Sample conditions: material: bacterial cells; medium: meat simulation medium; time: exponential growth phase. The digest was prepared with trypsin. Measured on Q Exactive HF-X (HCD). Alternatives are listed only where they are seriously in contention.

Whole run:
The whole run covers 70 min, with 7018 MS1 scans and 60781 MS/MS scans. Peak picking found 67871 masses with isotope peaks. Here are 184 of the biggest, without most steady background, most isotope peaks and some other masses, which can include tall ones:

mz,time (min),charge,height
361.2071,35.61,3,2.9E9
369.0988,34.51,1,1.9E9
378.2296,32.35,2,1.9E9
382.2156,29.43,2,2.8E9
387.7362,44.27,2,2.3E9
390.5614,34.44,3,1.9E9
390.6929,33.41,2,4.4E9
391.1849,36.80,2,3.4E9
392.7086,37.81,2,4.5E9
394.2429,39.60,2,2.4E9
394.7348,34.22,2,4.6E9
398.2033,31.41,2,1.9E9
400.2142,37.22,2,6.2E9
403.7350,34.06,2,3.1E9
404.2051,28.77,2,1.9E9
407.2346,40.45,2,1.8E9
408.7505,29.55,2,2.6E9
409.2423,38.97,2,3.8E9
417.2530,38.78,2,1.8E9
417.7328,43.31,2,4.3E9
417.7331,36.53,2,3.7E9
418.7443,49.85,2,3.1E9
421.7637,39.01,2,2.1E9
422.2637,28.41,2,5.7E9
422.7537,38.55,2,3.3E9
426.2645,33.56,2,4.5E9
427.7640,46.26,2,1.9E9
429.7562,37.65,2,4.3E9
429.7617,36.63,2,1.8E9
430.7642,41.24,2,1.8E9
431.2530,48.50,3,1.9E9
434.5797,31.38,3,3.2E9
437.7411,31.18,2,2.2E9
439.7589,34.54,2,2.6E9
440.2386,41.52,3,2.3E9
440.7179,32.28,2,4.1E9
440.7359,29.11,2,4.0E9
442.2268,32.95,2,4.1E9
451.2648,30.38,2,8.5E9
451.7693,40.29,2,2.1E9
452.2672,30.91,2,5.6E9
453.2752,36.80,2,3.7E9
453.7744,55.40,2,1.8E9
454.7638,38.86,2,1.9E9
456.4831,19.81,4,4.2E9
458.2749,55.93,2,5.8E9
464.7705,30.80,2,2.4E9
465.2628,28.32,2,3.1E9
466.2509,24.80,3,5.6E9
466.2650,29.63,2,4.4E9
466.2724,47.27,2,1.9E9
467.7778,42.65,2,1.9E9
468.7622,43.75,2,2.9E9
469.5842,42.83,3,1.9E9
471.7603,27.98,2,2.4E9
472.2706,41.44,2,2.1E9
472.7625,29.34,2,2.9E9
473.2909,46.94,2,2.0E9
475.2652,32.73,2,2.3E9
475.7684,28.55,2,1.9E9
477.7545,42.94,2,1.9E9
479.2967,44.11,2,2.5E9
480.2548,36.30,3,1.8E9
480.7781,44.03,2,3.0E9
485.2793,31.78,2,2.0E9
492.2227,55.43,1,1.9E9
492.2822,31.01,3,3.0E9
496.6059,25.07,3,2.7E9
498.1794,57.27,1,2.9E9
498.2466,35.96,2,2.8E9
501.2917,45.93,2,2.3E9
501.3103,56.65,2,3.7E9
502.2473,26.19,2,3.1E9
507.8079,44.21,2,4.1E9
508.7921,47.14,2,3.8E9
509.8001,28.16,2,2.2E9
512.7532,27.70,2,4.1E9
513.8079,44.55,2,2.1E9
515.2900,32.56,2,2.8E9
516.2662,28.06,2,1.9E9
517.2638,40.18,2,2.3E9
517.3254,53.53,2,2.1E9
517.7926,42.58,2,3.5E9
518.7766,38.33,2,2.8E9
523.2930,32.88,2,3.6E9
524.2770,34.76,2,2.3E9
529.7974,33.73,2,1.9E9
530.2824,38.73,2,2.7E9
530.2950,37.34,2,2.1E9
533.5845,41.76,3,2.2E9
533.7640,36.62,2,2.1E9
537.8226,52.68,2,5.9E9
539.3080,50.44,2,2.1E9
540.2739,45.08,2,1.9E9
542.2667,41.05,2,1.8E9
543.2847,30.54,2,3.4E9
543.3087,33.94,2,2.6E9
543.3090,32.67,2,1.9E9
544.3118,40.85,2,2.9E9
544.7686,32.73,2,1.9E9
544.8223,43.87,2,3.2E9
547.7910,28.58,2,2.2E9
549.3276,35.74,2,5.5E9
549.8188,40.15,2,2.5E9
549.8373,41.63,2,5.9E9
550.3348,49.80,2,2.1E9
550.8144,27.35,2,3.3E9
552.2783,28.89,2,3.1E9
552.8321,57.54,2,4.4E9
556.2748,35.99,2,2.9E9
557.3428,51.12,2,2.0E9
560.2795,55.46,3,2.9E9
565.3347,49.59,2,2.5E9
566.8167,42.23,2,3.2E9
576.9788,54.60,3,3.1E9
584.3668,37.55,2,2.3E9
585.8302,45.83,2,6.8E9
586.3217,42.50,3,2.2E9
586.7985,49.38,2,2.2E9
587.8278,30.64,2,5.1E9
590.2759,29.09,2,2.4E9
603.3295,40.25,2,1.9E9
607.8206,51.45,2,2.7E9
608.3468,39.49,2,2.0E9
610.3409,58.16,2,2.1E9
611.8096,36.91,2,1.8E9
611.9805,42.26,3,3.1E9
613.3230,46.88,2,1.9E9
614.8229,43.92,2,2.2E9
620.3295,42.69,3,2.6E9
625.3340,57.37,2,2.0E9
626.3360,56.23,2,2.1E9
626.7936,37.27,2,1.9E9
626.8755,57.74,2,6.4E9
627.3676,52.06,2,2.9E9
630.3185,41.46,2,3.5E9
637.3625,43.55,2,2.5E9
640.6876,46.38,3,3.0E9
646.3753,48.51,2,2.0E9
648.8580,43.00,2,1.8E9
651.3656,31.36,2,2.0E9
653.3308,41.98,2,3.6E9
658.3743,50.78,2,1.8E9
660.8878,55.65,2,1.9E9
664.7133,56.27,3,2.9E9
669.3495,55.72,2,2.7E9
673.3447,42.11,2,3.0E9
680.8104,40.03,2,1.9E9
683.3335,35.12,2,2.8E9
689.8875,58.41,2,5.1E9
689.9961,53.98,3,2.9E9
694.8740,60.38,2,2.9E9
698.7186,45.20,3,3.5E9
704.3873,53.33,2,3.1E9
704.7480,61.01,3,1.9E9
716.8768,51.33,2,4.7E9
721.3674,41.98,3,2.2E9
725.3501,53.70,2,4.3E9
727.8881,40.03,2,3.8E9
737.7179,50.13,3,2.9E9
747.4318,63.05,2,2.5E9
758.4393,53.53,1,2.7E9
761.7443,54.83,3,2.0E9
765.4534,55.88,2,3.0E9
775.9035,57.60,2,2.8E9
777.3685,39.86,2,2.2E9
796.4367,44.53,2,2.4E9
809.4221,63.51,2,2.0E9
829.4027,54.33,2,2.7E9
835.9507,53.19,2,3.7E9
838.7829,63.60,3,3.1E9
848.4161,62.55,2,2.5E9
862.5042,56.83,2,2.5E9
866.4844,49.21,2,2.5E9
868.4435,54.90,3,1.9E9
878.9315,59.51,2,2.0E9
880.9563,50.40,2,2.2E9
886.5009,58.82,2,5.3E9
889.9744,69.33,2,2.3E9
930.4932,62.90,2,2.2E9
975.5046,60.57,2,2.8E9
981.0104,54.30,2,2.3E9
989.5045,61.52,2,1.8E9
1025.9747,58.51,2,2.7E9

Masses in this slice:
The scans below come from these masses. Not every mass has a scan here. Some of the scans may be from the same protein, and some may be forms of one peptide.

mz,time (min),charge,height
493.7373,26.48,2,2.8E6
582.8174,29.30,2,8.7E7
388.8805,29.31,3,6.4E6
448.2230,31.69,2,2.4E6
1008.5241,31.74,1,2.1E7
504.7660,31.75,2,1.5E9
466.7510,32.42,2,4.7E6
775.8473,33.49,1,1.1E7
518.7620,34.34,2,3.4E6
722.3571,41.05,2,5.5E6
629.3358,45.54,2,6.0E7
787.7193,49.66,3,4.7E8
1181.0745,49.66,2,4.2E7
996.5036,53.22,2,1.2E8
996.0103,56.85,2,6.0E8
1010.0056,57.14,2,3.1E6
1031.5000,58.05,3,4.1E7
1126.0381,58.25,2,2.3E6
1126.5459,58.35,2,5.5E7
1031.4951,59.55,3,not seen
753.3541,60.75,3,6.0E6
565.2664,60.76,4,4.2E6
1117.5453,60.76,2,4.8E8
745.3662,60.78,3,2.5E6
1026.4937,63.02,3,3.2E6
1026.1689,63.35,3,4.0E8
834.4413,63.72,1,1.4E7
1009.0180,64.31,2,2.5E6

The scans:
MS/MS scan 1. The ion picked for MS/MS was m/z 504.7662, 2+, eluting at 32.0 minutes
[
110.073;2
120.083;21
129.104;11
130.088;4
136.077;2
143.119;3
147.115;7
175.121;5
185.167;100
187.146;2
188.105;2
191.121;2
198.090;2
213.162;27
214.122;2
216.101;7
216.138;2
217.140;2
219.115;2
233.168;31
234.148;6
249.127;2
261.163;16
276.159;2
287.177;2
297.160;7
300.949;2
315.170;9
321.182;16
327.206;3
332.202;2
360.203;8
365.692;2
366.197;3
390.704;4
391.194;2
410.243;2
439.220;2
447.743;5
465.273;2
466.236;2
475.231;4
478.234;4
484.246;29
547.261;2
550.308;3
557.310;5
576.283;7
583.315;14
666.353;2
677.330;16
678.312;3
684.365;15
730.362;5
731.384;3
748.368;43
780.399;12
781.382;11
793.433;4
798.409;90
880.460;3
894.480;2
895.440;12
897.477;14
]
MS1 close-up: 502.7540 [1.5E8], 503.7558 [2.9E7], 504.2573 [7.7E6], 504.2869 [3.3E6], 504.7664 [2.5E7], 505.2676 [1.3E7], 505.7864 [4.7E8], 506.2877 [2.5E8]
Assignments:
120.083 → Imm-F
175.121 → y1
233.168 → a2
261.163 → b2
332.202 → b3
360.203 → y3
439.220 → y8-H2O²⁺
475.231 → y4
576.283 → y5
677.330 → y6
730.362 → y7-H2O
748.368 → y7
895.440 → y8
First choice: IFATTDANR
Reliability: almost certain
Other possibilities: none found
From: Glucose-6-phosphate isomerase (pgi, A0AB35FY63)

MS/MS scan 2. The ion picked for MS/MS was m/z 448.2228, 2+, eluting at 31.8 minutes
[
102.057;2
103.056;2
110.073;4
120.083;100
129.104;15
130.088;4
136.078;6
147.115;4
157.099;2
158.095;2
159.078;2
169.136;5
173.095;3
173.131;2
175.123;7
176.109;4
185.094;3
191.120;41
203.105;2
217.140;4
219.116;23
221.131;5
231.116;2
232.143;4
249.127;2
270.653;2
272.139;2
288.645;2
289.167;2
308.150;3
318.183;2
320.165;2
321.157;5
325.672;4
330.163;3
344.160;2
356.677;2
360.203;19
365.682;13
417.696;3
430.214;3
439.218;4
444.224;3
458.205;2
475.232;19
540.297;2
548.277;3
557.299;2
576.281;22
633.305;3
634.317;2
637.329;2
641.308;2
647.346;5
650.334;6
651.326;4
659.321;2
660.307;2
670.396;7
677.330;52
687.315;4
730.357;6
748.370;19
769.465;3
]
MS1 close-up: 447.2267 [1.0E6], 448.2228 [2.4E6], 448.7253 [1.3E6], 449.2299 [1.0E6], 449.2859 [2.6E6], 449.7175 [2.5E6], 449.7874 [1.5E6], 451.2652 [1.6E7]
Against scan 1, this peptide measures about 113.09 Da lighter. Shared peaks include scan 1's y1, y3, y4, y5, y6 and y7. Shifted by that mass: that scan's b3 to 219.116 (b2 here).
Assignments:
120.083 → Imm-F
158.095 → y1-NH3
173.095 → internal AT
175.123 → y1
185.094 → internal TT-H2O
191.120 → a2
203.105 → internal TT
219.116 → b2
272.139 → y2-NH3
288.645 → y5²⁺
289.167 → y2
320.165 → b3
330.163 → y6-H2O²⁺
360.203 → y3
365.682 → y7-H2O²⁺
439.218 → prec-H2O²⁺
458.205 → y4-NH3
475.232 → y4
576.281 → y5
659.321 → y6-H2O
660.307 → y6-NH3
677.330 → y6
730.357 → y7-H2O
748.370 → y7
First choice: FATTDANR
Reliability: almost certain
Other possibilities: none found
From: Glucose-6-phosphate isomerase (pgi, A0AB35FY63)

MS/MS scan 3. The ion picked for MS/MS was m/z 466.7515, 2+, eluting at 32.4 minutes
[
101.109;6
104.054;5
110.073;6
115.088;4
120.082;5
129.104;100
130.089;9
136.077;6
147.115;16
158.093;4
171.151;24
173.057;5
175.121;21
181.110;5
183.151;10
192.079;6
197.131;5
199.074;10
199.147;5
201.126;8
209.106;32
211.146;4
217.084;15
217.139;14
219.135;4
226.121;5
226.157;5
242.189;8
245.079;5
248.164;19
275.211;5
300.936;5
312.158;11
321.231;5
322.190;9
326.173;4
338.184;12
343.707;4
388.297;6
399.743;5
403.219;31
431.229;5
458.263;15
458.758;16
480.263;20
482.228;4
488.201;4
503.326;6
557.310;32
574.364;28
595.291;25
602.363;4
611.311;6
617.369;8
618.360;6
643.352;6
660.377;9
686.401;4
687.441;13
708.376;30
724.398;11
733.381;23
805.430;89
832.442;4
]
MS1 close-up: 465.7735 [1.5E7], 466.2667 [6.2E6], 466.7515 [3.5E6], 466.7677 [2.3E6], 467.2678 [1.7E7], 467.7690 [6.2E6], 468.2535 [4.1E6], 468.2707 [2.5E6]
Assignments:
101.109 → Imm-K
110.073 → Imm-H
120.082 → Imm-F
129.104 → y1-H2O
130.089 → y1-NH3
147.115 → y1
181.110 → a2
209.106 → b2
248.164 → y2
322.190 → b3
431.229 → y7²⁺
611.311 → y5
724.398 → y6
First choice: AHITFDTK
Reliability: highly likely
Other possibilities: none found
From: Glucose-6-phosphate isomerase (pgi, A0AB35FY63)

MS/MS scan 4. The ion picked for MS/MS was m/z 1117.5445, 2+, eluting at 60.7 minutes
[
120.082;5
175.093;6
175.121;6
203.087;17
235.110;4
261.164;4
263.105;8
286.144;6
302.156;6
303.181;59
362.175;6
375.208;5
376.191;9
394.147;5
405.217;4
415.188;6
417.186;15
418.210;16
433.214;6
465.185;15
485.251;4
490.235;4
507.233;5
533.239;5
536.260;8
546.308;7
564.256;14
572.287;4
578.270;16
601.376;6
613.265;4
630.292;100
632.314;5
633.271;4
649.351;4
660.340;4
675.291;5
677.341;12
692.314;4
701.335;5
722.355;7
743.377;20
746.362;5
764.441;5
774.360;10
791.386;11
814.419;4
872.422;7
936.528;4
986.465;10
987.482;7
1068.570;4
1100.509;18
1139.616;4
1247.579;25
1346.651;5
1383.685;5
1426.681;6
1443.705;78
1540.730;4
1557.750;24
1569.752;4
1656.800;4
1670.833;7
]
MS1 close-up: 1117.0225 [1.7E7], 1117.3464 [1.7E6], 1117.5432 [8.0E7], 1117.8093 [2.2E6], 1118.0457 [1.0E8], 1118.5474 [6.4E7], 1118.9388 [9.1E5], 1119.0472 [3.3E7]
Assignments:
120.082 → Imm-F
175.093 → a2
175.121 → y1
203.087 → b2
235.110 → internal DF-CO
261.164 → internal FL
263.105 → internal DF
286.144 → internal AVD
302.156 → b3
303.181 → y2
362.175 → internal VDF
375.208 → internal FLN
376.191 → internal DFL
417.186 → b4
418.210 → y3
433.214 → internal AVDF
490.235 → internal DFLN
533.239 → y4
536.260 → a5
564.256 → b5
572.287 → internal PVFNN
613.265 → y5-NH3
630.292 → y5
677.341 → b6
701.335 → internal PVFNNE
722.355 → y12²⁺
743.377 → y6
774.360 → b7-NH3
791.386 → b7
872.422 → y7
986.465 → y8
1100.509 → y9
1247.579 → y10
1346.651 → y11
1426.681 → y12-NH3
1443.705 → y12
1540.730 → y13-NH3
1557.750 → y13
1670.833 → y14
First choice: MAVDFLNPVFNNELPDDQR
Reliability: almost certain
Other possibilities: none found
From: Glucose-6-phosphate isomerase (pgi, A0AB35FY63)
Looks chimeric with: ADIDYSWDEAMTAYGNLGIK [z=2] - b4 415.188, y6 601.376, y7 764.441, y9 936.528

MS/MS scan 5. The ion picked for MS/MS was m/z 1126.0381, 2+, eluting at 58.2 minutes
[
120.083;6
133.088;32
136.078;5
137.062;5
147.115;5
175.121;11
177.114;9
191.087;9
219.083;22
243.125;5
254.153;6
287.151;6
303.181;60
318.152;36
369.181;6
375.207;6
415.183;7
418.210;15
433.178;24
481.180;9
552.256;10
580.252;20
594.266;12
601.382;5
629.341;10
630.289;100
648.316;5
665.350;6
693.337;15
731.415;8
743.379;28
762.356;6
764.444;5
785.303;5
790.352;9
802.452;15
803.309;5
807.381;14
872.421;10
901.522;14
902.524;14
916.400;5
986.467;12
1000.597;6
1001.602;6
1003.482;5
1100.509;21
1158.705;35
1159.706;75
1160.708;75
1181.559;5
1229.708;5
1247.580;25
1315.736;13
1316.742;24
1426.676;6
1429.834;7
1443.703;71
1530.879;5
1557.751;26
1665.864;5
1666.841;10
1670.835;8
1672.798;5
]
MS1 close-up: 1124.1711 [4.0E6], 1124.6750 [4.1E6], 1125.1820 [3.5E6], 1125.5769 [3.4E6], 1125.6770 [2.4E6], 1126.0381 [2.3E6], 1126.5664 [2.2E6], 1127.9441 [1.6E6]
Assignments:
120.083 → Imm-F
175.121 → y1
191.087 → a2
219.083 → b2
254.153 → b3-CH4SO
303.181 → y2
318.152 → b3
369.181 → b4-CH4SO
375.207 → internal FLN
418.210 → y3
433.178 → b4
552.256 → a5
580.252 → b5
629.341 → b6-CH4SO
630.289 → y5
693.337 → b6
743.379 → y6
790.352 → b7-NH3
807.381 → b7
872.421 → y7
986.467 → y8
1100.509 → y9
1247.580 → y10
1426.676 → y12-NH3
1443.703 → y12
1557.751 → y13
1670.835 → y14
First choice: M(ox)AVDFLNPVFNNELPDDQR isolated at M+1
Reliability: almost certain
Other possibilities: none found
From: Glucose-6-phosphate isomerase (pgi, A0AB35FY63)

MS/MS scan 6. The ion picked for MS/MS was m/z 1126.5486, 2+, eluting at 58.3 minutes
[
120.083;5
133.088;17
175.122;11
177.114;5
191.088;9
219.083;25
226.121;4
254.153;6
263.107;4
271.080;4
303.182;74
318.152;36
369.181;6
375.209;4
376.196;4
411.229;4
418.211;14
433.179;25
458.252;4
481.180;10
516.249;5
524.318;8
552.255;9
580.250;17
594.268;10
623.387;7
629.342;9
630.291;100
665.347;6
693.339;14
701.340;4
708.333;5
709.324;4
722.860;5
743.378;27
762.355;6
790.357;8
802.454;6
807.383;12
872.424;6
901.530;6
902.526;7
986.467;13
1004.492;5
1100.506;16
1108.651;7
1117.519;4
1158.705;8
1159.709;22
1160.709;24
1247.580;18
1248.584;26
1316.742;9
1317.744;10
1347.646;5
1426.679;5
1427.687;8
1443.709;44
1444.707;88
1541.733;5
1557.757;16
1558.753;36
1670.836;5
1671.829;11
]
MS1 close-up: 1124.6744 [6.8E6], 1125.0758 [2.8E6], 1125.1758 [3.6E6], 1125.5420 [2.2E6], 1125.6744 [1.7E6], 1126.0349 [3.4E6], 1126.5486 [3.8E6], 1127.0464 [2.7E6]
Assignments:
120.083 → Imm-F
175.122 → y1
191.088 → a2
219.083 → b2
254.153 → b3-CH4SO
263.107 → internal DF
303.182 → y2
318.152 → b3
369.181 → b4-CH4SO
375.209 → internal FLN
418.211 → y3
433.179 → b4
516.249 → b5-CH4SO
552.255 → a5
580.250 → b5
629.342 → b6-CH4SO
630.291 → y5
693.339 → b6
743.378 → y6
790.357 → b7-NH3
807.383 → b7
872.424 → y7
986.467 → y8
1100.506 → y9
1247.580 → y10
1248.584 → y10+i
1426.679 → y12-NH3
1427.687 → y12-NH3+i
1443.709 → y12
1444.707 → y12+i
1557.757 → y13
1558.753 → y13+i
1670.836 → y14
1671.829 → y14+i
First choice: M(ox)AVDFLNPVFNNELPDDQR isolated at M+2
Reliability: almost certain
Other possibilities: none found
From: Glucose-6-phosphate isomerase (pgi, A0AB35FY63)

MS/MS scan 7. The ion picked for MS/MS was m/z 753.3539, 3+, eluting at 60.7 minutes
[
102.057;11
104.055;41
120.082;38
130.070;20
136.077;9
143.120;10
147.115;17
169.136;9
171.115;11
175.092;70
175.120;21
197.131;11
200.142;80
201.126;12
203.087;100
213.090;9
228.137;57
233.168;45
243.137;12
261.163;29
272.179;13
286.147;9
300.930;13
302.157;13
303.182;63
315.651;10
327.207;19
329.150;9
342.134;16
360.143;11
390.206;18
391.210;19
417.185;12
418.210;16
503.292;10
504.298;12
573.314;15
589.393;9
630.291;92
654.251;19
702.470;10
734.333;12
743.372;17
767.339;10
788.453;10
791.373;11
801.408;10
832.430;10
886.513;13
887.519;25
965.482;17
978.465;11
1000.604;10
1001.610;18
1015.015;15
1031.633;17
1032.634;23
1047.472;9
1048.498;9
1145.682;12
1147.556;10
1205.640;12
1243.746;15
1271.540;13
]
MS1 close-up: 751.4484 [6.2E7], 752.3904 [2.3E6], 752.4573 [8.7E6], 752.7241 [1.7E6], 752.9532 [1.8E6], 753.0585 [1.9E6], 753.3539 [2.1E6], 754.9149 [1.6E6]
Relative to scan 4, the neutral mass is about 23.97 Da heavier. The peaks in common include scan 4's b2, b3, b4, y1, y2, y3, y5 and y6. Shifted by that mass, divided by the ion's charge: that scan's y10 to 1271.540, y12²⁺ to 734.333.
Assignments:
104.055 → Imm-M
120.082 → Imm-F
143.120 → internal AV-CO
169.136 → internal PV-CO
171.115 → internal AV
175.092 → a2
175.120 → y1
197.131 → internal PV
200.142 → internal LN-CO
203.087 → b2
213.090 → internal PD
228.137 → internal LN
233.168 → internal FL-CO
261.163 → internal FL
302.157 → b3
303.182 → y2
315.651 → y5²⁺
417.185 → b4
418.210 → y3
630.291 → y5
734.333 → y12²⁺
743.372 → y6
1271.540 → y10
First choice: MAVDFLNPVFNNELPDDQR with an aluminium ion in place of three protons (+23.958 Da) (unlocalised)
Reliability: highly likely
Other possibilities: none found
From: Glucose-6-phosphate isomerase (pgi, A0AB35FY63)

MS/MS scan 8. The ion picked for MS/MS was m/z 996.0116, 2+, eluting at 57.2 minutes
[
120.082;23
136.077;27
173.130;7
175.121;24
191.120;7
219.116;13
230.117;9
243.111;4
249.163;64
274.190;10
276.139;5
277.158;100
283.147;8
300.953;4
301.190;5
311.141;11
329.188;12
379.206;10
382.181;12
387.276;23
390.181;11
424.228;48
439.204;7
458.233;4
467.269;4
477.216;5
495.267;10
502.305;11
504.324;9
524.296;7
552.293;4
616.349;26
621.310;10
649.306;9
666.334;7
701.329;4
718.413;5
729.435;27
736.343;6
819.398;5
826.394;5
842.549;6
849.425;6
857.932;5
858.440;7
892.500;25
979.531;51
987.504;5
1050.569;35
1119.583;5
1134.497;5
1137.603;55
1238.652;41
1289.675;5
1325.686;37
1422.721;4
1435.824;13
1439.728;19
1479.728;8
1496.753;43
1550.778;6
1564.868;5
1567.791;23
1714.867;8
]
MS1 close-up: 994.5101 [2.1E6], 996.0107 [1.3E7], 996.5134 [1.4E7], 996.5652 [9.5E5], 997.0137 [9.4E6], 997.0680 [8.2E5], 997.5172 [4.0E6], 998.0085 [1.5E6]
Assignments:
120.082 → Imm-F
136.077 → Imm-Y
175.121 → y1
191.120 → internal FA-CO
219.116 → internal FA
243.111 → internal AGN
249.163 → a2
274.190 → y2
276.139 → internal FAG
277.158 → b2
283.147 → internal YF-CO
311.141 → internal YF
382.181 → internal YFA
387.276 → y3
390.181 → internal FAGN
424.228 → b3
439.204 → internal YFAG
467.269 → a4
495.267 → b4
502.305 → y4
524.296 → a5
552.293 → b5
616.349 → y5
649.306 → b6-NH3
666.334 → b6
729.435 → y6
736.343 → b7-NH3
849.425 → y16-NH3²⁺
857.932 → y16²⁺
858.440 → y16²⁺+i
892.500 → y7
979.531 → y8
987.504 → prec-NH3²⁺
1050.569 → y9
1119.583 → y10-H2O
1137.603 → y10
1238.652 → y11
1325.686 → y12
1439.728 → y13
1479.728 → y14-NH3
1496.753 → y14
1567.791 → y15
1714.867 → y16
First choice: IYFAGNSTSASYLNDLVR
Reliability: almost certain
Other possibilities: none found
From: Glucose-6-phosphate isomerase (pgi, A0AB35FY63)

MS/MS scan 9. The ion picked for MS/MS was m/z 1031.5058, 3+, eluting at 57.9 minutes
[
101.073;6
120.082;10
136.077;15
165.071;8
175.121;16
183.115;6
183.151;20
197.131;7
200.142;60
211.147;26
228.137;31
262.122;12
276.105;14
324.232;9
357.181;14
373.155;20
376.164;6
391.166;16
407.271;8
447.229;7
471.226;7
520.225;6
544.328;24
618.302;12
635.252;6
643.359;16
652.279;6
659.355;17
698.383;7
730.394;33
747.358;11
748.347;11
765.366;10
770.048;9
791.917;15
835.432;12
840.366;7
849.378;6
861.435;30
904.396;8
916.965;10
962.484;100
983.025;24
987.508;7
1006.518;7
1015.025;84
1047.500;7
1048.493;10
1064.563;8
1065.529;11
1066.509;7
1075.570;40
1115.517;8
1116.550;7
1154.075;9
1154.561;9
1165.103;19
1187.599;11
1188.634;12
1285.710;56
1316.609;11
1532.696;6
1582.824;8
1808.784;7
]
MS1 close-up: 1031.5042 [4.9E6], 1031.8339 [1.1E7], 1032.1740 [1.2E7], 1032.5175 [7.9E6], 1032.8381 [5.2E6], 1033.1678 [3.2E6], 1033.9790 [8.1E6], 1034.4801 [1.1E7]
Assignments:
101.073 → Imm-Q
120.082 → Imm-F
175.121 → y1
183.151 → internal PL-CO
200.142 → a2
211.147 → internal PL
228.137 → b2
262.122 → internal NF
276.105 → internal M(ox)Q
324.232 → internal PLI
357.181 → b3
471.226 → b4
544.328 → y4
618.302 → b5
643.359 → y11²⁺
659.355 → y5
698.383 → y12-H2O²⁺
730.394 → y6
840.366 → b14²⁺
861.435 → y7
904.396 → b15²⁺
962.484 → y8
1075.570 → y9
1285.710 → y11
1316.609 → b11
1532.696 → b13
First choice: NIENFVADHEFSEM(ox)QPLITMADQQLR
Reliability: highly likely
Other possibilities: none found
From: Glucose-6-phosphate isomerase (pgi, A0AB35FY63)
Looks chimeric with: EFNFNISNVPVYSPNAIAEHSM(ox)IQLSR [z=3] - b3 391.166, b5 652.279, b6 765.366, y10 1187.599, y14 1582.824

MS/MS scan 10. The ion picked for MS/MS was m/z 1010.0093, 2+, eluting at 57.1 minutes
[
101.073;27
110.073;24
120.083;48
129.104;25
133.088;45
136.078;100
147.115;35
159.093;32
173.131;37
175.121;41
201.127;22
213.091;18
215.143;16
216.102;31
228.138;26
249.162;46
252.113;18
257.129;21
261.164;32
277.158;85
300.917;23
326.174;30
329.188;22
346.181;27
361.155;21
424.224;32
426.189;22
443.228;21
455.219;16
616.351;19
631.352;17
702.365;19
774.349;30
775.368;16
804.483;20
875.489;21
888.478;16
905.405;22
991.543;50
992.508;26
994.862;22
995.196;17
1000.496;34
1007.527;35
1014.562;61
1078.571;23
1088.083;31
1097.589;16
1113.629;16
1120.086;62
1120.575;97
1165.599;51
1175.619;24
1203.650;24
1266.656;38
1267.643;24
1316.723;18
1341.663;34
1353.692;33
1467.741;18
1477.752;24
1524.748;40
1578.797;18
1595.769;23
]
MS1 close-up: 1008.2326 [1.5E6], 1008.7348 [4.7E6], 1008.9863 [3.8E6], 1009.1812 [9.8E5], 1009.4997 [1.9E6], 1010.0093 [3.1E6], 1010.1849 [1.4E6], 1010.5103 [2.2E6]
Relative to scan 8, this peptide measures about 28.00 Da heavier. Shared peaks include scan 8's b2, b3, y1 and y5. Moved by the same mass: scan 8's y8 to 1007.527, y9 to 1078.571, y10 to 1165.599, y11 to 1266.656, y12 to 1353.692.
Assignments:
120.083 → Imm-F
136.078 → Imm-Y
175.121 → y1
249.162 → a2
277.158 → b2
424.224 → b3
616.351 → y5
875.489 → y7-NH3
1007.527 → y8
1078.571 → y9
1165.599 → y10
1266.656 → y11
1353.692 → y12
1467.741 → y13
1524.748 → y14
1595.769 → y15
First choice: IYFAGNSTSAS(fo)YLNDLVR
Reliability: highly likely
Other possibilities: none found
From: Glucose-6-phosphate isomerase (pgi, A0AB35FY63)

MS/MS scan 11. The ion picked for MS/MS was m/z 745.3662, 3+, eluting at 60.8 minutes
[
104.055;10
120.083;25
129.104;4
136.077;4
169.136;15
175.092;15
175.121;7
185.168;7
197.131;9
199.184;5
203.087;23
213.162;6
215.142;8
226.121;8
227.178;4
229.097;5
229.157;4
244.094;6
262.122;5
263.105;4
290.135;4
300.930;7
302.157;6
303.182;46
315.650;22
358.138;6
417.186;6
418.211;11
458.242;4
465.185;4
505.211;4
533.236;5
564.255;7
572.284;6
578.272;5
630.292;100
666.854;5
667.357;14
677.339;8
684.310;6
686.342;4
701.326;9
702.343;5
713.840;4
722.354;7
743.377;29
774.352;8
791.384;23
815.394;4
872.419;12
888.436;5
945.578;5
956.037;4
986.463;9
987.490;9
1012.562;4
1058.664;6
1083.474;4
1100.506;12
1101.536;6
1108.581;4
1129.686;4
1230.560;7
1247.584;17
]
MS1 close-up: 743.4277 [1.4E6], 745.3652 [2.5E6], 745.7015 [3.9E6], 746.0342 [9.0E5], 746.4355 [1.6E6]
Same neutral mass as scan 4, at another charge and at about the same time. The peaks in common include scan 4's y4, y5, y6, y7, y8, y9, y10 and y12²⁺.
Assignments:
104.055 → Imm-M
120.083 → Imm-F
169.136 → internal PV-CO
175.092 → a2
175.121 → y1
197.131 → internal PV
203.087 → b2
229.097 → internal NN
244.094 → internal NE
262.122 → internal FN
263.105 → internal DF
302.157 → b3
303.182 → y2
315.650 → y5²⁺
358.138 → internal NNE
417.186 → b4
418.211 → y3
458.242 → internal NPVF
505.211 → internal FNNE
533.236 → y4
564.255 → b5
630.292 → y5
677.339 → b6
713.840 → y12-NH3²⁺
722.354 → y12²⁺
743.377 → y6
774.352 → b7-NH3
791.384 → b7
872.419 → y7
888.436 → b8
986.463 → y8
1083.474 → y9-NH3
1100.506 → y9
1230.560 → y10-NH3
1247.584 → y10
First choice: MAVDFLNPVFNNELPDDQR
Reliability: almost certain
Other possibilities: none found
From: Glucose-6-phosphate isomerase (pgi, A0AB35FY63)

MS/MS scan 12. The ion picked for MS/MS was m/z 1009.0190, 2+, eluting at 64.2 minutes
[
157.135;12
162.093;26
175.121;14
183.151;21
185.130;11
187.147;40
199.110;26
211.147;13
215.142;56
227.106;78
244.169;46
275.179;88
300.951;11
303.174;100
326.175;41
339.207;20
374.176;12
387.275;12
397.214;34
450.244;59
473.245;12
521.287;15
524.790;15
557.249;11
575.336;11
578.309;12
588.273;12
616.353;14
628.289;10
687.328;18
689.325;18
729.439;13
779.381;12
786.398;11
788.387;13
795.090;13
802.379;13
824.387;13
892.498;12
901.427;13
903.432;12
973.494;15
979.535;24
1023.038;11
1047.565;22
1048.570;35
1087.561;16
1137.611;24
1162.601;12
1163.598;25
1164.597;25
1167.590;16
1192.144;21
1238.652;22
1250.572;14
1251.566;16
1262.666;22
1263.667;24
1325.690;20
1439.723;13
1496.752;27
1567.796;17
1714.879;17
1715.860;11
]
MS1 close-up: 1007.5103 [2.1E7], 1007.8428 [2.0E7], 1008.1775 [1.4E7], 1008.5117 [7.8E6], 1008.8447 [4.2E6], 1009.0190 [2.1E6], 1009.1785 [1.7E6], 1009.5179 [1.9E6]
Relative to scan 8, the neutral mass is about 26.01 Da heavier. Recurring here: scan 8's y8, y10, y11, y12, y13, y14, y15 and y16. Shifted by that mass: scan 8's b2 to 303.174, b3 to 450.244, b4 to 521.287, b5 to 578.309.
Assignments:
175.121 → y1
275.179 → a2
303.174 → b2
387.275 → y3
450.244 → b3
521.287 → b4
578.309 → b5
616.353 → y5
729.439 → y6
779.381 → b7
892.498 → y7
979.535 → y8
1137.611 → y10
1238.652 → y11
1325.690 → y12
1439.723 → y13
1496.752 → y14
1567.796 → y15
1714.879 → y16
First choice: (+26)-IYFAGNSTSASYLNDLVR
Reliability: highly likely
Other possibilities: none found
From: Glucose-6-phosphate isomerase (pgi, A0AB35FY63)

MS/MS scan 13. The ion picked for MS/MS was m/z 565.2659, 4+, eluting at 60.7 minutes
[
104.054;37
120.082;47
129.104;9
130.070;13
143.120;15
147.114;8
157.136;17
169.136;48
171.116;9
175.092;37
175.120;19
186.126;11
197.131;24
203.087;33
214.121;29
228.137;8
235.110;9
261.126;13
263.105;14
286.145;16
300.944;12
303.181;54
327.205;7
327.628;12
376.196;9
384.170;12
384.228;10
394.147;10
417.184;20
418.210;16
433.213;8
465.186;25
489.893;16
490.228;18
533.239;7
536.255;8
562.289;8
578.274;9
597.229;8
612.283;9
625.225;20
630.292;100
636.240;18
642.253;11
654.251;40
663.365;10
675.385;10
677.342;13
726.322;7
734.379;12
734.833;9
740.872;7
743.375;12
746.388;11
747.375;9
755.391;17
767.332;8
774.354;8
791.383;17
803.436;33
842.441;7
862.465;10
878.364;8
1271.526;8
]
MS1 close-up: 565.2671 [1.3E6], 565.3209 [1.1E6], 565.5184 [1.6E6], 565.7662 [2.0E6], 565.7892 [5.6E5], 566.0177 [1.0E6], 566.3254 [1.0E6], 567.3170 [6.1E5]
Same neutral mass as scan 7, at another charge and at about the same time. A modification may sit on another residue here, which would move the fragments between the two sites. The peaks in common include that scan's b2, b4, y1, y2, y3 and y10.
Assignments:
104.054 → Imm-M
120.082 → Imm-F
175.092 → a2
175.120 → y1
203.087 → b2
286.145 → internal AVD
303.181 → y2
327.628 → y5²⁺
384.170 → y6²⁺
417.184 → b4
418.210 → y3
433.213 → internal AVDF
636.240 → y5-H2O
654.251 → y5
677.342 → b6
767.332 → y6
774.354 → b7-NH3
791.383 → b7
878.364 → y7-H2O
1271.526 → y10
First choice: MAVDFLNPVFNNELPDDQR + an aluminium ion in place of three protons (+23.958 Da) (site open)
Reliability: highly likely
Other possibilities: none found
From: Glucose-6-phosphate isomerase (pgi, A0AB35FY63)

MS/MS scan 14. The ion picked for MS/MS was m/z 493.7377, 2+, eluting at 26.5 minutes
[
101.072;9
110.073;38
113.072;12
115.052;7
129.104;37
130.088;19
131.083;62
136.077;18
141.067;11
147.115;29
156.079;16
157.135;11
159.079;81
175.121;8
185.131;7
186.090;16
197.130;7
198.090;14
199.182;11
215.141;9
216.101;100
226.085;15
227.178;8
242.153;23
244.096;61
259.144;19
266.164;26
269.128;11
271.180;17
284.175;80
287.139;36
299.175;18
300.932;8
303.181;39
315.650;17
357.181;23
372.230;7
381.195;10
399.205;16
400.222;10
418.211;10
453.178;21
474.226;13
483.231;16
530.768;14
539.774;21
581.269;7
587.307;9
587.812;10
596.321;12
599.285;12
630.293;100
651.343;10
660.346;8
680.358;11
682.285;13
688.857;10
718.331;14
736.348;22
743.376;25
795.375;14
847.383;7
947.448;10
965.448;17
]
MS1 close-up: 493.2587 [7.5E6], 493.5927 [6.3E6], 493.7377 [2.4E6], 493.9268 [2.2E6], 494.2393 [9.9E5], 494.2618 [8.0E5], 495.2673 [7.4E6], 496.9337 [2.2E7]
Relative to scan 4, the neutral mass is about 1247.61 Da lighter. Recurring here: that scan's y1, y2, y3, y5 and y6.
Assignments:
101.072 → Imm-Q
175.121 → y1
216.101 → a2
226.085 → b2-H2O
244.096 → b2
303.181 → y2
315.650 → y5²⁺
357.181 → b3
418.211 → y3
630.293 → y5
743.376 → y6
First choice: NELPDDQR
Reliability: highly likely
Other possibilities: none found
From: Glucose-6-phosphate isomerase (pgi, A0AB35FY63)

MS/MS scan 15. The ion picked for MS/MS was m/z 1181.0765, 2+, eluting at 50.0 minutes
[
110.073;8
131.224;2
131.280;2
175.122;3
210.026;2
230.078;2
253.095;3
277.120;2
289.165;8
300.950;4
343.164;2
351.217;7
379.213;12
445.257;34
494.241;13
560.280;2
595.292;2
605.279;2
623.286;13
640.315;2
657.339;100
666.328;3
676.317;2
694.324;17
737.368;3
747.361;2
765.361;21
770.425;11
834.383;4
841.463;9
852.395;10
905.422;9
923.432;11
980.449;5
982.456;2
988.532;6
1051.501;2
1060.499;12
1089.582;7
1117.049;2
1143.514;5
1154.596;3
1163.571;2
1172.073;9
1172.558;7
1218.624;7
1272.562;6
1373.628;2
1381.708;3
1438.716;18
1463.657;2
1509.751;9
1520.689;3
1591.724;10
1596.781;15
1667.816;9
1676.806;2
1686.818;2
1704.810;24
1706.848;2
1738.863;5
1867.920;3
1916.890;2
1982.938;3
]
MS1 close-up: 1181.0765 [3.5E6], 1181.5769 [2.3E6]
Assignments:
110.073 → Imm-H
175.122 → y1
253.095 → internal HD
289.165 → y3
351.217 → a4
379.213 → b4
445.257 → y5
494.241 → b5
560.280 → y6
595.292 → a6
605.279 → b6-H2O
623.286 → b6
640.315 → y7-NH3
657.339 → y7
666.328 → a7
676.317 → b7-H2O
694.324 → b7
737.368 → a8
765.361 → b8
770.425 → y8
834.383 → b9-H2O
841.463 → y9
852.395 → b9
905.422 → b10-H2O
923.432 → b10
980.449 → b11
988.532 → y10
1051.501 → y21-H2O²⁺
1060.499 → y21²⁺
1089.582 → y11
1117.049 → y22²⁺
1143.514 → b12
1172.073 → prec-H2O²⁺
1172.558 → prec-NH3²⁺
1218.624 → y12
1272.562 → b13
1438.716 → y14
1509.751 → y15
1520.689 → b15
1591.724 → b16
1596.781 → y16
1667.816 → y17
1676.806 → a17
1704.810 → b17
1738.863 → y18
1867.920 → y19
1916.890 → b19
1982.938 → y20
First choice: GALHDEAASAGYETFAIPDGVGGR
Reliability: almost certain
Other possibilities: none found
From: Glucose-6-phosphate isomerase (pgi, A0AB35FY63)

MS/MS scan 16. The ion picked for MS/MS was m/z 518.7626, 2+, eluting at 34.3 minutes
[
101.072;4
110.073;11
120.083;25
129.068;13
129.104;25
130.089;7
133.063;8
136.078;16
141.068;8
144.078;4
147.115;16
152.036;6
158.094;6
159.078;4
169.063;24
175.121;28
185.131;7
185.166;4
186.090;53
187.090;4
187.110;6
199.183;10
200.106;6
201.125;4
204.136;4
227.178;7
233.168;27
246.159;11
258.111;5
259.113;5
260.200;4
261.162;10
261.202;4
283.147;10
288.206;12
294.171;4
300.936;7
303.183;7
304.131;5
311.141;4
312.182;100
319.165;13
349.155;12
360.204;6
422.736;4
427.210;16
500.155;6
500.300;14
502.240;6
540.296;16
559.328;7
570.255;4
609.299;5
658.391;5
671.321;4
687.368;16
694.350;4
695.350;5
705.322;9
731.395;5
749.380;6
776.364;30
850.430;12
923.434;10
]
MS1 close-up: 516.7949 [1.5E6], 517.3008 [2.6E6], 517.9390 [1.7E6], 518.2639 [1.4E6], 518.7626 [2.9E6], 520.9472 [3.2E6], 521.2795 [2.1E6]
Against scan 1, this peptide measures about 27.99 Da heavier. The peaks in common include that scan's b2, y1 and y3. Moved by the same mass: that scan's y6 to 705.322, y7 to 776.364, y8 to 923.434.
Assignments:
120.083 → Imm-F
158.094 → y1-NH3
175.121 → y1
233.168 → a2
261.162 → b2
360.204 → y3
705.322 → y6
776.364 → y7
923.434 → y8
First choice: IFAT(fo)TDANR
Reliability: about even
Other possibilities: IFATT(fo)DANR [about even]
The fragments leave the site open.
From: Glucose-6-phosphate isomerase (pgi, A0AB35FY63)

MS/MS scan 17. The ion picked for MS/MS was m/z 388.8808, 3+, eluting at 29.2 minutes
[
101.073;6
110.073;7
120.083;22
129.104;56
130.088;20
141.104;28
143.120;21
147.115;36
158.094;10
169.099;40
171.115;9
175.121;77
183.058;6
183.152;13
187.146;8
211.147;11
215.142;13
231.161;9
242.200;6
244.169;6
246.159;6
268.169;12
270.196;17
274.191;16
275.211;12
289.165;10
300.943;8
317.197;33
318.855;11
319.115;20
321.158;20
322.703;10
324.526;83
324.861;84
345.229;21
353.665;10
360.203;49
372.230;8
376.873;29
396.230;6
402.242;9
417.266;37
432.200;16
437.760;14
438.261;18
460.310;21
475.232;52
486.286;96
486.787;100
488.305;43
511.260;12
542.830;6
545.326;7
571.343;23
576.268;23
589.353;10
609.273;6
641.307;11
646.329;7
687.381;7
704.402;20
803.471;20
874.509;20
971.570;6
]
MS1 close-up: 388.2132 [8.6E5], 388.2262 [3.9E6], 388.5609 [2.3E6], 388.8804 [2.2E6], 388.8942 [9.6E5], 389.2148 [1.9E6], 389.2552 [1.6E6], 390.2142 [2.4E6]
Compared with scan 1, this peptide measures about 156.10 Da heavier. The peaks in common include that scan's y1, y3 and y4. Shifted by that mass: that scan's b2 to 417.266 (b3 here), b3 to 488.305 (b4 here).
Assignments:
120.083 → Imm-F
158.094 → y1-NH3
175.121 → y1
242.200 → a2
270.196 → b2
289.165 → y2
360.203 → y3
417.266 → b3
460.310 → a4
475.232 → y4
488.305 → b4
571.343 → b5-H2O
589.353 → b5
First choice: RIFATTDANR
Reliability: almost certain
Other possibilities: none found
From: Glucose-6-phosphate isomerase (pgi, A0AB35FY63)

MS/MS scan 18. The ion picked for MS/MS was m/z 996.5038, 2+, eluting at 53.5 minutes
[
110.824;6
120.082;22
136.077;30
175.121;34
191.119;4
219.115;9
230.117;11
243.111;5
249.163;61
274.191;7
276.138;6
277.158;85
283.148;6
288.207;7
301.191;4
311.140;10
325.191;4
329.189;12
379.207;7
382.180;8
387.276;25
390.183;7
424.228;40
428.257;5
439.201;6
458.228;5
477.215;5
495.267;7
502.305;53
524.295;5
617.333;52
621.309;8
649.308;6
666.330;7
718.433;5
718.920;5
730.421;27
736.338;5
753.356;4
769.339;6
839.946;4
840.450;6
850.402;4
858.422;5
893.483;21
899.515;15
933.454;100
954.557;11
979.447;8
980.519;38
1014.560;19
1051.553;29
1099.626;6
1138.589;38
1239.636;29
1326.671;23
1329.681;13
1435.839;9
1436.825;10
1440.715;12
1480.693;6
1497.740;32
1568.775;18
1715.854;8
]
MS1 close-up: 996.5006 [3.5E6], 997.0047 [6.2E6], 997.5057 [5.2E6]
Compared with scan 8, the neutral mass is about 0.98 Da heavier. Recurring here: that scan's b2, b3, b4, b6, y1, y2, y3 and y4. Moved by the same mass: that scan's y5 to 617.333, y6 to 730.421, y7 to 893.483, y8 to 980.519, y9 to 1051.553.
Assignments:
120.082 → Imm-F
136.077 → Imm-Y
175.121 → y1
191.119 → internal FA-CO
219.115 → internal FA
243.111 → internal AGN
249.163 → a2
274.191 → y2
276.138 → internal FAG
277.158 → b2
283.148 → internal YF-CO
311.140 → internal YF
382.180 → internal YFA
387.276 → y3
390.183 → internal FAGN
424.228 → b3
439.201 → internal YFAG
495.267 → b4
502.305 → y4
617.333 → y5
649.308 → b6-NH3
666.330 → b6
730.421 → y6
736.338 → b7-NH3
858.422 → y16²⁺
893.483 → y7
980.519 → y8
1051.553 → y9
1138.589 → y10
1239.636 → y11
1326.671 → y12
1440.715 → y13
1497.740 → y14
1568.775 → y15
1715.854 → y16
First choice: IYFAGNSTSASYLN(deam)DLVR
Reliability: almost certain
Other possibilities: none found
From: Glucose-6-phosphate isomerase (pgi, A0AB35FY63)

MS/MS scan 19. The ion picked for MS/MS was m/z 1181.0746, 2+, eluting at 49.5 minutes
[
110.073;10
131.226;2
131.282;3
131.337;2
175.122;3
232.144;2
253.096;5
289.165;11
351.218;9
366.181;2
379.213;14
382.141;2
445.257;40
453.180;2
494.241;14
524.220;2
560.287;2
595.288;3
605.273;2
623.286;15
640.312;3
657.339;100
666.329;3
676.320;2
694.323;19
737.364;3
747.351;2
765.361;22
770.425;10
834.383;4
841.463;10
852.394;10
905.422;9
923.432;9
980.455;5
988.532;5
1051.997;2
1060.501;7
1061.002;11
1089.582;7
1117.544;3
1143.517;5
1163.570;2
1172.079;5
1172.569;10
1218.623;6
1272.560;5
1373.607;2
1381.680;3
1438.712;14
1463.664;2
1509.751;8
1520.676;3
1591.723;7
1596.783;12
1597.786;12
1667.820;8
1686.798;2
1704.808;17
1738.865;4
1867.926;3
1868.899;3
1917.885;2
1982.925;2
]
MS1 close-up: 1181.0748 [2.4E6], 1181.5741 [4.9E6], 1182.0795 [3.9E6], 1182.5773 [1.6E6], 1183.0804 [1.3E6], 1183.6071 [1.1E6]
Same precursor as scan 15 and at about the same time. Shared peaks include that scan's y12, y14, y15, y16, y17, y18, y20 and y21²⁺.
Assignments:
110.073 → Imm-H
175.122 → y1
232.144 → y2
253.096 → internal HD
289.165 → y3
351.218 → a4
366.181 → internal LHD
379.213 → b4
382.141 → internal HDE
445.257 → y5
453.180 → internal HDEA
494.241 → b5
560.287 → y6
595.288 → a6
605.273 → b6-H2O
623.286 → b6
640.312 → y7-NH3
657.339 → y7
666.329 → a7
694.323 → b7
737.364 → a8
747.351 → b8-H2O
765.361 → b8
770.425 → y8
834.383 → b9-H2O
841.463 → y9
852.394 → b9
905.422 → b10-H2O
923.432 → b10
980.455 → b11
988.532 → y10
1060.501 → y21²⁺
1061.002 → y21²⁺+i
1089.582 → y11
1143.517 → b12
1172.569 → prec-NH3²⁺
1218.623 → y12
1272.560 → b13
1373.607 → b14
1381.680 → y13
1438.712 → y14
1509.751 → y15
1520.676 → b15
1591.723 → b16
1596.783 → y16
1597.786 → y16+i
1667.820 → y17
1686.798 → b17-H2O
1704.808 → b17
1738.865 → y18
1982.925 → y20
First choice: GALHDEAASAGYETFAIPDGVGGR
Reliability: almost certain
Other possibilities: none found
From: Glucose-6-phosphate isomerase (pgi, A0AB35FY63)

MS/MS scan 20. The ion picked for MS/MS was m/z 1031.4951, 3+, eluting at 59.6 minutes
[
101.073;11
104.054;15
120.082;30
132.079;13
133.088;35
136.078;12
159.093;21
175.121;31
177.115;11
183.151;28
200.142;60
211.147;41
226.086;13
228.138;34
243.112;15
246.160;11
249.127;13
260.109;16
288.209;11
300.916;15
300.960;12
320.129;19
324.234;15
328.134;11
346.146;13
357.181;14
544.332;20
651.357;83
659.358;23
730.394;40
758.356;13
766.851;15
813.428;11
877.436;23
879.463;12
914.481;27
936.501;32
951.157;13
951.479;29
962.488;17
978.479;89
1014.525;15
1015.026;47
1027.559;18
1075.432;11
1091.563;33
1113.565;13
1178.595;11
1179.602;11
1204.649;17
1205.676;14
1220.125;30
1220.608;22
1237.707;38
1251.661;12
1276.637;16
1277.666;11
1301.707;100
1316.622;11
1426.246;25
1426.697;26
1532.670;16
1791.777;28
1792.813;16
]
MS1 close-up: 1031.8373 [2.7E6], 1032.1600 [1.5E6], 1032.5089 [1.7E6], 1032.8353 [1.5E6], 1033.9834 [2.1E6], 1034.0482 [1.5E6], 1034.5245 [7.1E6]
Same precursor as scan 9, but 2 min later. A modification may sit on another residue here, which would move the fragments between the two sites. The peaks in common include that scan's b2, b3, b13, y1, y4, y5 and y6.
Assignments:
101.073 → Imm-Q
104.054 → Imm-M
120.082 → Imm-F
175.121 → y1
183.151 → internal PL-CO
200.142 → a2
211.147 → internal PL
228.138 → b2
260.109 → internal MQ
288.209 → y2
320.129 → internal TM(ox)A
324.234 → internal PLI
357.181 → b3
544.332 → y4
651.357 → y11²⁺
659.358 → y5
730.394 → y6
766.851 → b13²⁺
813.428 → y7-CH4SO
877.436 → y7
914.481 → y8-CH4SO
962.488 → y16²⁺
978.479 → y8
1091.563 → y9
1204.649 → y10
1237.707 → y11-CH4SO
1301.707 → y11
1532.670 → b13
1791.777 → b15
First choice: NIENFVADHEFSEMQPLITM(ox)ADQQLR
Reliability: highly likely
Other possibilities: none found
From: Glucose-6-phosphate isomerase (pgi, A0AB35FY63)

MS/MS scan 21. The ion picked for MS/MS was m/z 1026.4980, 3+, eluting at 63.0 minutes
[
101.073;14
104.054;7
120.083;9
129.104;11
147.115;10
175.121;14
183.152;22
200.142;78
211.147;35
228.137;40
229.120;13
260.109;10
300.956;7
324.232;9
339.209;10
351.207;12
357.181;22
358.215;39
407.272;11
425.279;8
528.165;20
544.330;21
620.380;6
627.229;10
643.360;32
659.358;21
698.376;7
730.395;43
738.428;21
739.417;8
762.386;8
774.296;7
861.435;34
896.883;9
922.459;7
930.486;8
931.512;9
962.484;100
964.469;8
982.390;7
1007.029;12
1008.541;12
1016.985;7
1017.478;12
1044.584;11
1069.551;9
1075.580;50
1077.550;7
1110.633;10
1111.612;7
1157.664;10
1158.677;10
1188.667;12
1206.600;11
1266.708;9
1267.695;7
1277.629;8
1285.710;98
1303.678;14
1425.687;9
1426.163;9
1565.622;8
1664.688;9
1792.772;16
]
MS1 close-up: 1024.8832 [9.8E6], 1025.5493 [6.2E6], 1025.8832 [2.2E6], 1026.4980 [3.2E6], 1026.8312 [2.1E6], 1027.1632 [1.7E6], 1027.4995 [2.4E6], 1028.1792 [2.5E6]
Against scan 20, this peptide measures about 14.99 Da lighter. Shared peaks include that scan's b2, b3, y1, y4, y5 and y6.
Assignments:
101.073 → Imm-Q
104.054 → Imm-M
120.083 → Imm-F
175.121 → y1
183.152 → internal PL-CO
200.142 → a2
211.147 → internal PL
228.137 → b2
260.109 → internal MQ
324.232 → internal PLI
339.209 → internal QPL
357.181 → b3
425.279 → internal PLIT
544.330 → y4
643.360 → y11²⁺
659.358 → y5
730.395 → y6
861.435 → y7
896.883 → b15²⁺
962.484 → y8
1075.580 → y9
1267.695 → y11-H2O
1285.710 → y11
1425.687 → y24²⁺
1792.772 → b15
First choice: NIEN(deam)FVADHEFSEMQPLITMADQQLR
Reliability: more likely than not
Other possibilities: none found
From: Glucose-6-phosphate isomerase (pgi, A0AB35FY63), if the peptide is right

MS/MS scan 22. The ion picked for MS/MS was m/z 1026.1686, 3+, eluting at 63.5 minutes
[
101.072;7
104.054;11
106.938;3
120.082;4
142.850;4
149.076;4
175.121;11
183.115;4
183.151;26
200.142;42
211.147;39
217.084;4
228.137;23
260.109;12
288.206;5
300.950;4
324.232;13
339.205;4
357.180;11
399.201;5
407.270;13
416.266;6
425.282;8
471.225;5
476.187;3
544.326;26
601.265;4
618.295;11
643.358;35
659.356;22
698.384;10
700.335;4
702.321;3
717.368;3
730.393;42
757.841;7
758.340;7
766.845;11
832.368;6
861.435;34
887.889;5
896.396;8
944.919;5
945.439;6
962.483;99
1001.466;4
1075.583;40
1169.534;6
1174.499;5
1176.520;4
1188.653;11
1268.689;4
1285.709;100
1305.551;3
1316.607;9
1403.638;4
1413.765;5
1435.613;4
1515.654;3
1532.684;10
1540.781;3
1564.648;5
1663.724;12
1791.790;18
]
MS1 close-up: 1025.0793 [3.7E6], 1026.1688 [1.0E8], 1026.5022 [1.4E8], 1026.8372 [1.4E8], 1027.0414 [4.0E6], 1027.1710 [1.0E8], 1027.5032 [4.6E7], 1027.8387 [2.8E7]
Against scan 20, the neutral mass is about 15.98 Da lighter. Recurring here: scan 20's b13, b13²⁺, b15, y1, y2, y4, y5 and y6. Moved by the same mass, divided by the ion's charge: scan 20's y8 to 962.483, y10 to 1188.653, y11 to 1285.709, y11²⁺ to 643.358.
Assignments:
101.072 → Imm-Q
104.054 → Imm-M
120.082 → Imm-F
175.121 → y1
183.151 → internal PL-CO
200.142 → a2
211.147 → internal PL
217.084 → internal SE
228.137 → b2
260.109 → internal MQ
288.206 → y2
324.232 → internal PLI
339.205 → internal QPL
357.180 → b3
416.266 → y3
425.282 → internal PLIT
471.225 → b4
476.187 → internal SEMQ
544.326 → y4
601.265 → b5-NH3
618.295 → b5
643.358 → y11²⁺
659.356 → y5
698.384 → y12-H2O²⁺
700.335 → b6-NH3
702.321 → b12²⁺
717.368 → b6
730.393 → y6
757.841 → b13-H2O²⁺
758.340 → b13-H2O²⁺+i
766.845 → b13²⁺
832.368 → b14²⁺
861.435 → y7
887.889 → b15-NH3²⁺
896.396 → b15²⁺
944.919 → b16²⁺
962.483 → y8
1001.466 → b17²⁺
1169.534 → b10
1188.653 → y10
1268.689 → y11-NH3
1285.709 → y11
1316.607 → b11
1403.638 → b12
1413.765 → y12
1515.654 → b13-NH3
1532.684 → b13
1663.724 → b14
1791.790 → b15
First choice: NIENFVADHEFSEMQPLITMADQQLR
Reliability: almost certain
Other possibilities: none found
From: Glucose-6-phosphate isomerase (pgi, A0AB35FY63)

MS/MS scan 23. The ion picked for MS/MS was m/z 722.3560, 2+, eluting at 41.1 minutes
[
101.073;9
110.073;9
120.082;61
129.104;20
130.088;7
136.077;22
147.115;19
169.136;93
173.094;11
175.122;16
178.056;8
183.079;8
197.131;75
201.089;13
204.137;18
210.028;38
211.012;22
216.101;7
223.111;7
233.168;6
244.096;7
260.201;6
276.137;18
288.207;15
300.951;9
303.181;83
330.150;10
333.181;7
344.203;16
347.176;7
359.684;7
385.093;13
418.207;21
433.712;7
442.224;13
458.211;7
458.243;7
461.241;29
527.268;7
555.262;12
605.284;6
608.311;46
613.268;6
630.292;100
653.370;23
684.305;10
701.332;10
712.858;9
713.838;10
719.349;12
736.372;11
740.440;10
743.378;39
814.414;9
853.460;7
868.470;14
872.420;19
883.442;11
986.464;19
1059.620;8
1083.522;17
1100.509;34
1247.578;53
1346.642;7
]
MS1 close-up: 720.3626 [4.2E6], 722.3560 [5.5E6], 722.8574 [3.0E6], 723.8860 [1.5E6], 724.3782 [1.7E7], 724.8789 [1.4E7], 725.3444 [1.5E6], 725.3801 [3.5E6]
Relative to scan 14, this peptide measures about 457.24 Da heavier. Recurring here: that scan's y1, y2, y3, y5 and y6. Shifted by that mass: that scan's b2 to 701.332 (b6 here), b3 to 814.414 (b7 here).
Assignments:
101.073 → Imm-Q
120.082 → Imm-F
169.136 → a2
175.122 → y1
197.131 → b2
216.101 → internal NE-CO
244.096 → internal NE
303.181 → y2
344.203 → b3
418.207 → y3
458.243 → b4
555.262 → b5-NH3
613.268 → y5-NH3
630.292 → y5
684.305 → b6-NH3
701.332 → b6
713.838 → prec-NH3²⁺
743.378 → y6
814.414 → b7
872.420 → y7
986.464 → y8
1100.509 → y9
1247.578 → y10
1346.642 → y11
First choice: PVFNNELPDDQR
Reliability: almost certain
Other possibilities: none found
From: Glucose-6-phosphate isomerase (pgi, A0AB35FY63)

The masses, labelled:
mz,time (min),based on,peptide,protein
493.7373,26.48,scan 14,NELPDDQR,pgi
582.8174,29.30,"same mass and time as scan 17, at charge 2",RIFATTDANR,pgi
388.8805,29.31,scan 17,RIFATTDANR,pgi
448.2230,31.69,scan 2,FATTDANR,pgi
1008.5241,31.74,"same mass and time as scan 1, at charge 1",IFATTDANR,pgi
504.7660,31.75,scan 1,IFATTDANR,pgi
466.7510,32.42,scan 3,AHITFDTK,pgi
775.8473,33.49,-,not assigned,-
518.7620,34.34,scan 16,IFAT(fo)TDANR (site uncertain),pgi
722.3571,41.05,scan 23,PVFNNELPDDQR,pgi
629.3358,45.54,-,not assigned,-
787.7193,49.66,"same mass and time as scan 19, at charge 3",GALHDEAASAGYETFAIPDGVGGR,pgi
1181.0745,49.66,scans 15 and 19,GALHDEAASAGYETFAIPDGVGGR,pgi
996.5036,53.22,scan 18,IYFAGNSTSASYLN(deam)DLVR,pgi
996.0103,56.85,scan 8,IYFAGNSTSASYLNDLVR,pgi
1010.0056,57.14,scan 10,IYFAGNSTSAS(fo)YLNDLVR,pgi
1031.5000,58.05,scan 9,NIENFVADHEFSEM(ox)QPLITMADQQLR,pgi
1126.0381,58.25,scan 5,M(ox)AVDFLNPVFNNELPDDQR isolated at M+1,pgi
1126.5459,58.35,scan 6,M(ox)AVDFLNPVFNNELPDDQR isolated at M+2,pgi
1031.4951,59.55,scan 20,NIENFVADHEFSEMQPLITM(ox)ADQQLR,pgi
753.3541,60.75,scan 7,"MAVDFLNPVFNNELPDDQR, carrying an aluminium ion in place of three protons (+23.958 Da) at an undetermined site",pgi
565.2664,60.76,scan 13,MAVDFLNPVFNNELPDDQR with an aluminium ion in place of three protons (+23.958 Da); the site is not settled,pgi
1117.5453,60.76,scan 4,MAVDFLNPVFNNELPDDQR,pgi
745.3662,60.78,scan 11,MAVDFLNPVFNNELPDDQR,pgi
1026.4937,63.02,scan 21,NIEN(deam)FVADHEFSEMQPLITMADQQLR (uncertain),"pgi, if the peptide is right"
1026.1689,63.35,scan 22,NIENFVADHEFSEMQPLITMADQQLR,pgi
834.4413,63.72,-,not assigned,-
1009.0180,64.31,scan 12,(+26)-IYFAGNSTSASYLNDLVR,pgi

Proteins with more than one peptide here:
- Scans 1, 2, 3, 4, 5, 6, 7, 8, 9, 10, 11, 12, 13, 14, 15, 16, 17, 18, 19, 20, 22 and 23: 10 peptides of Glucose-6-phosphate isomerase (pgi, A0AB35FY63). These scans cover residues 2-35, 90-108, 113-130 and 174-207 of its 450 residues. Scan 21 may belong here too.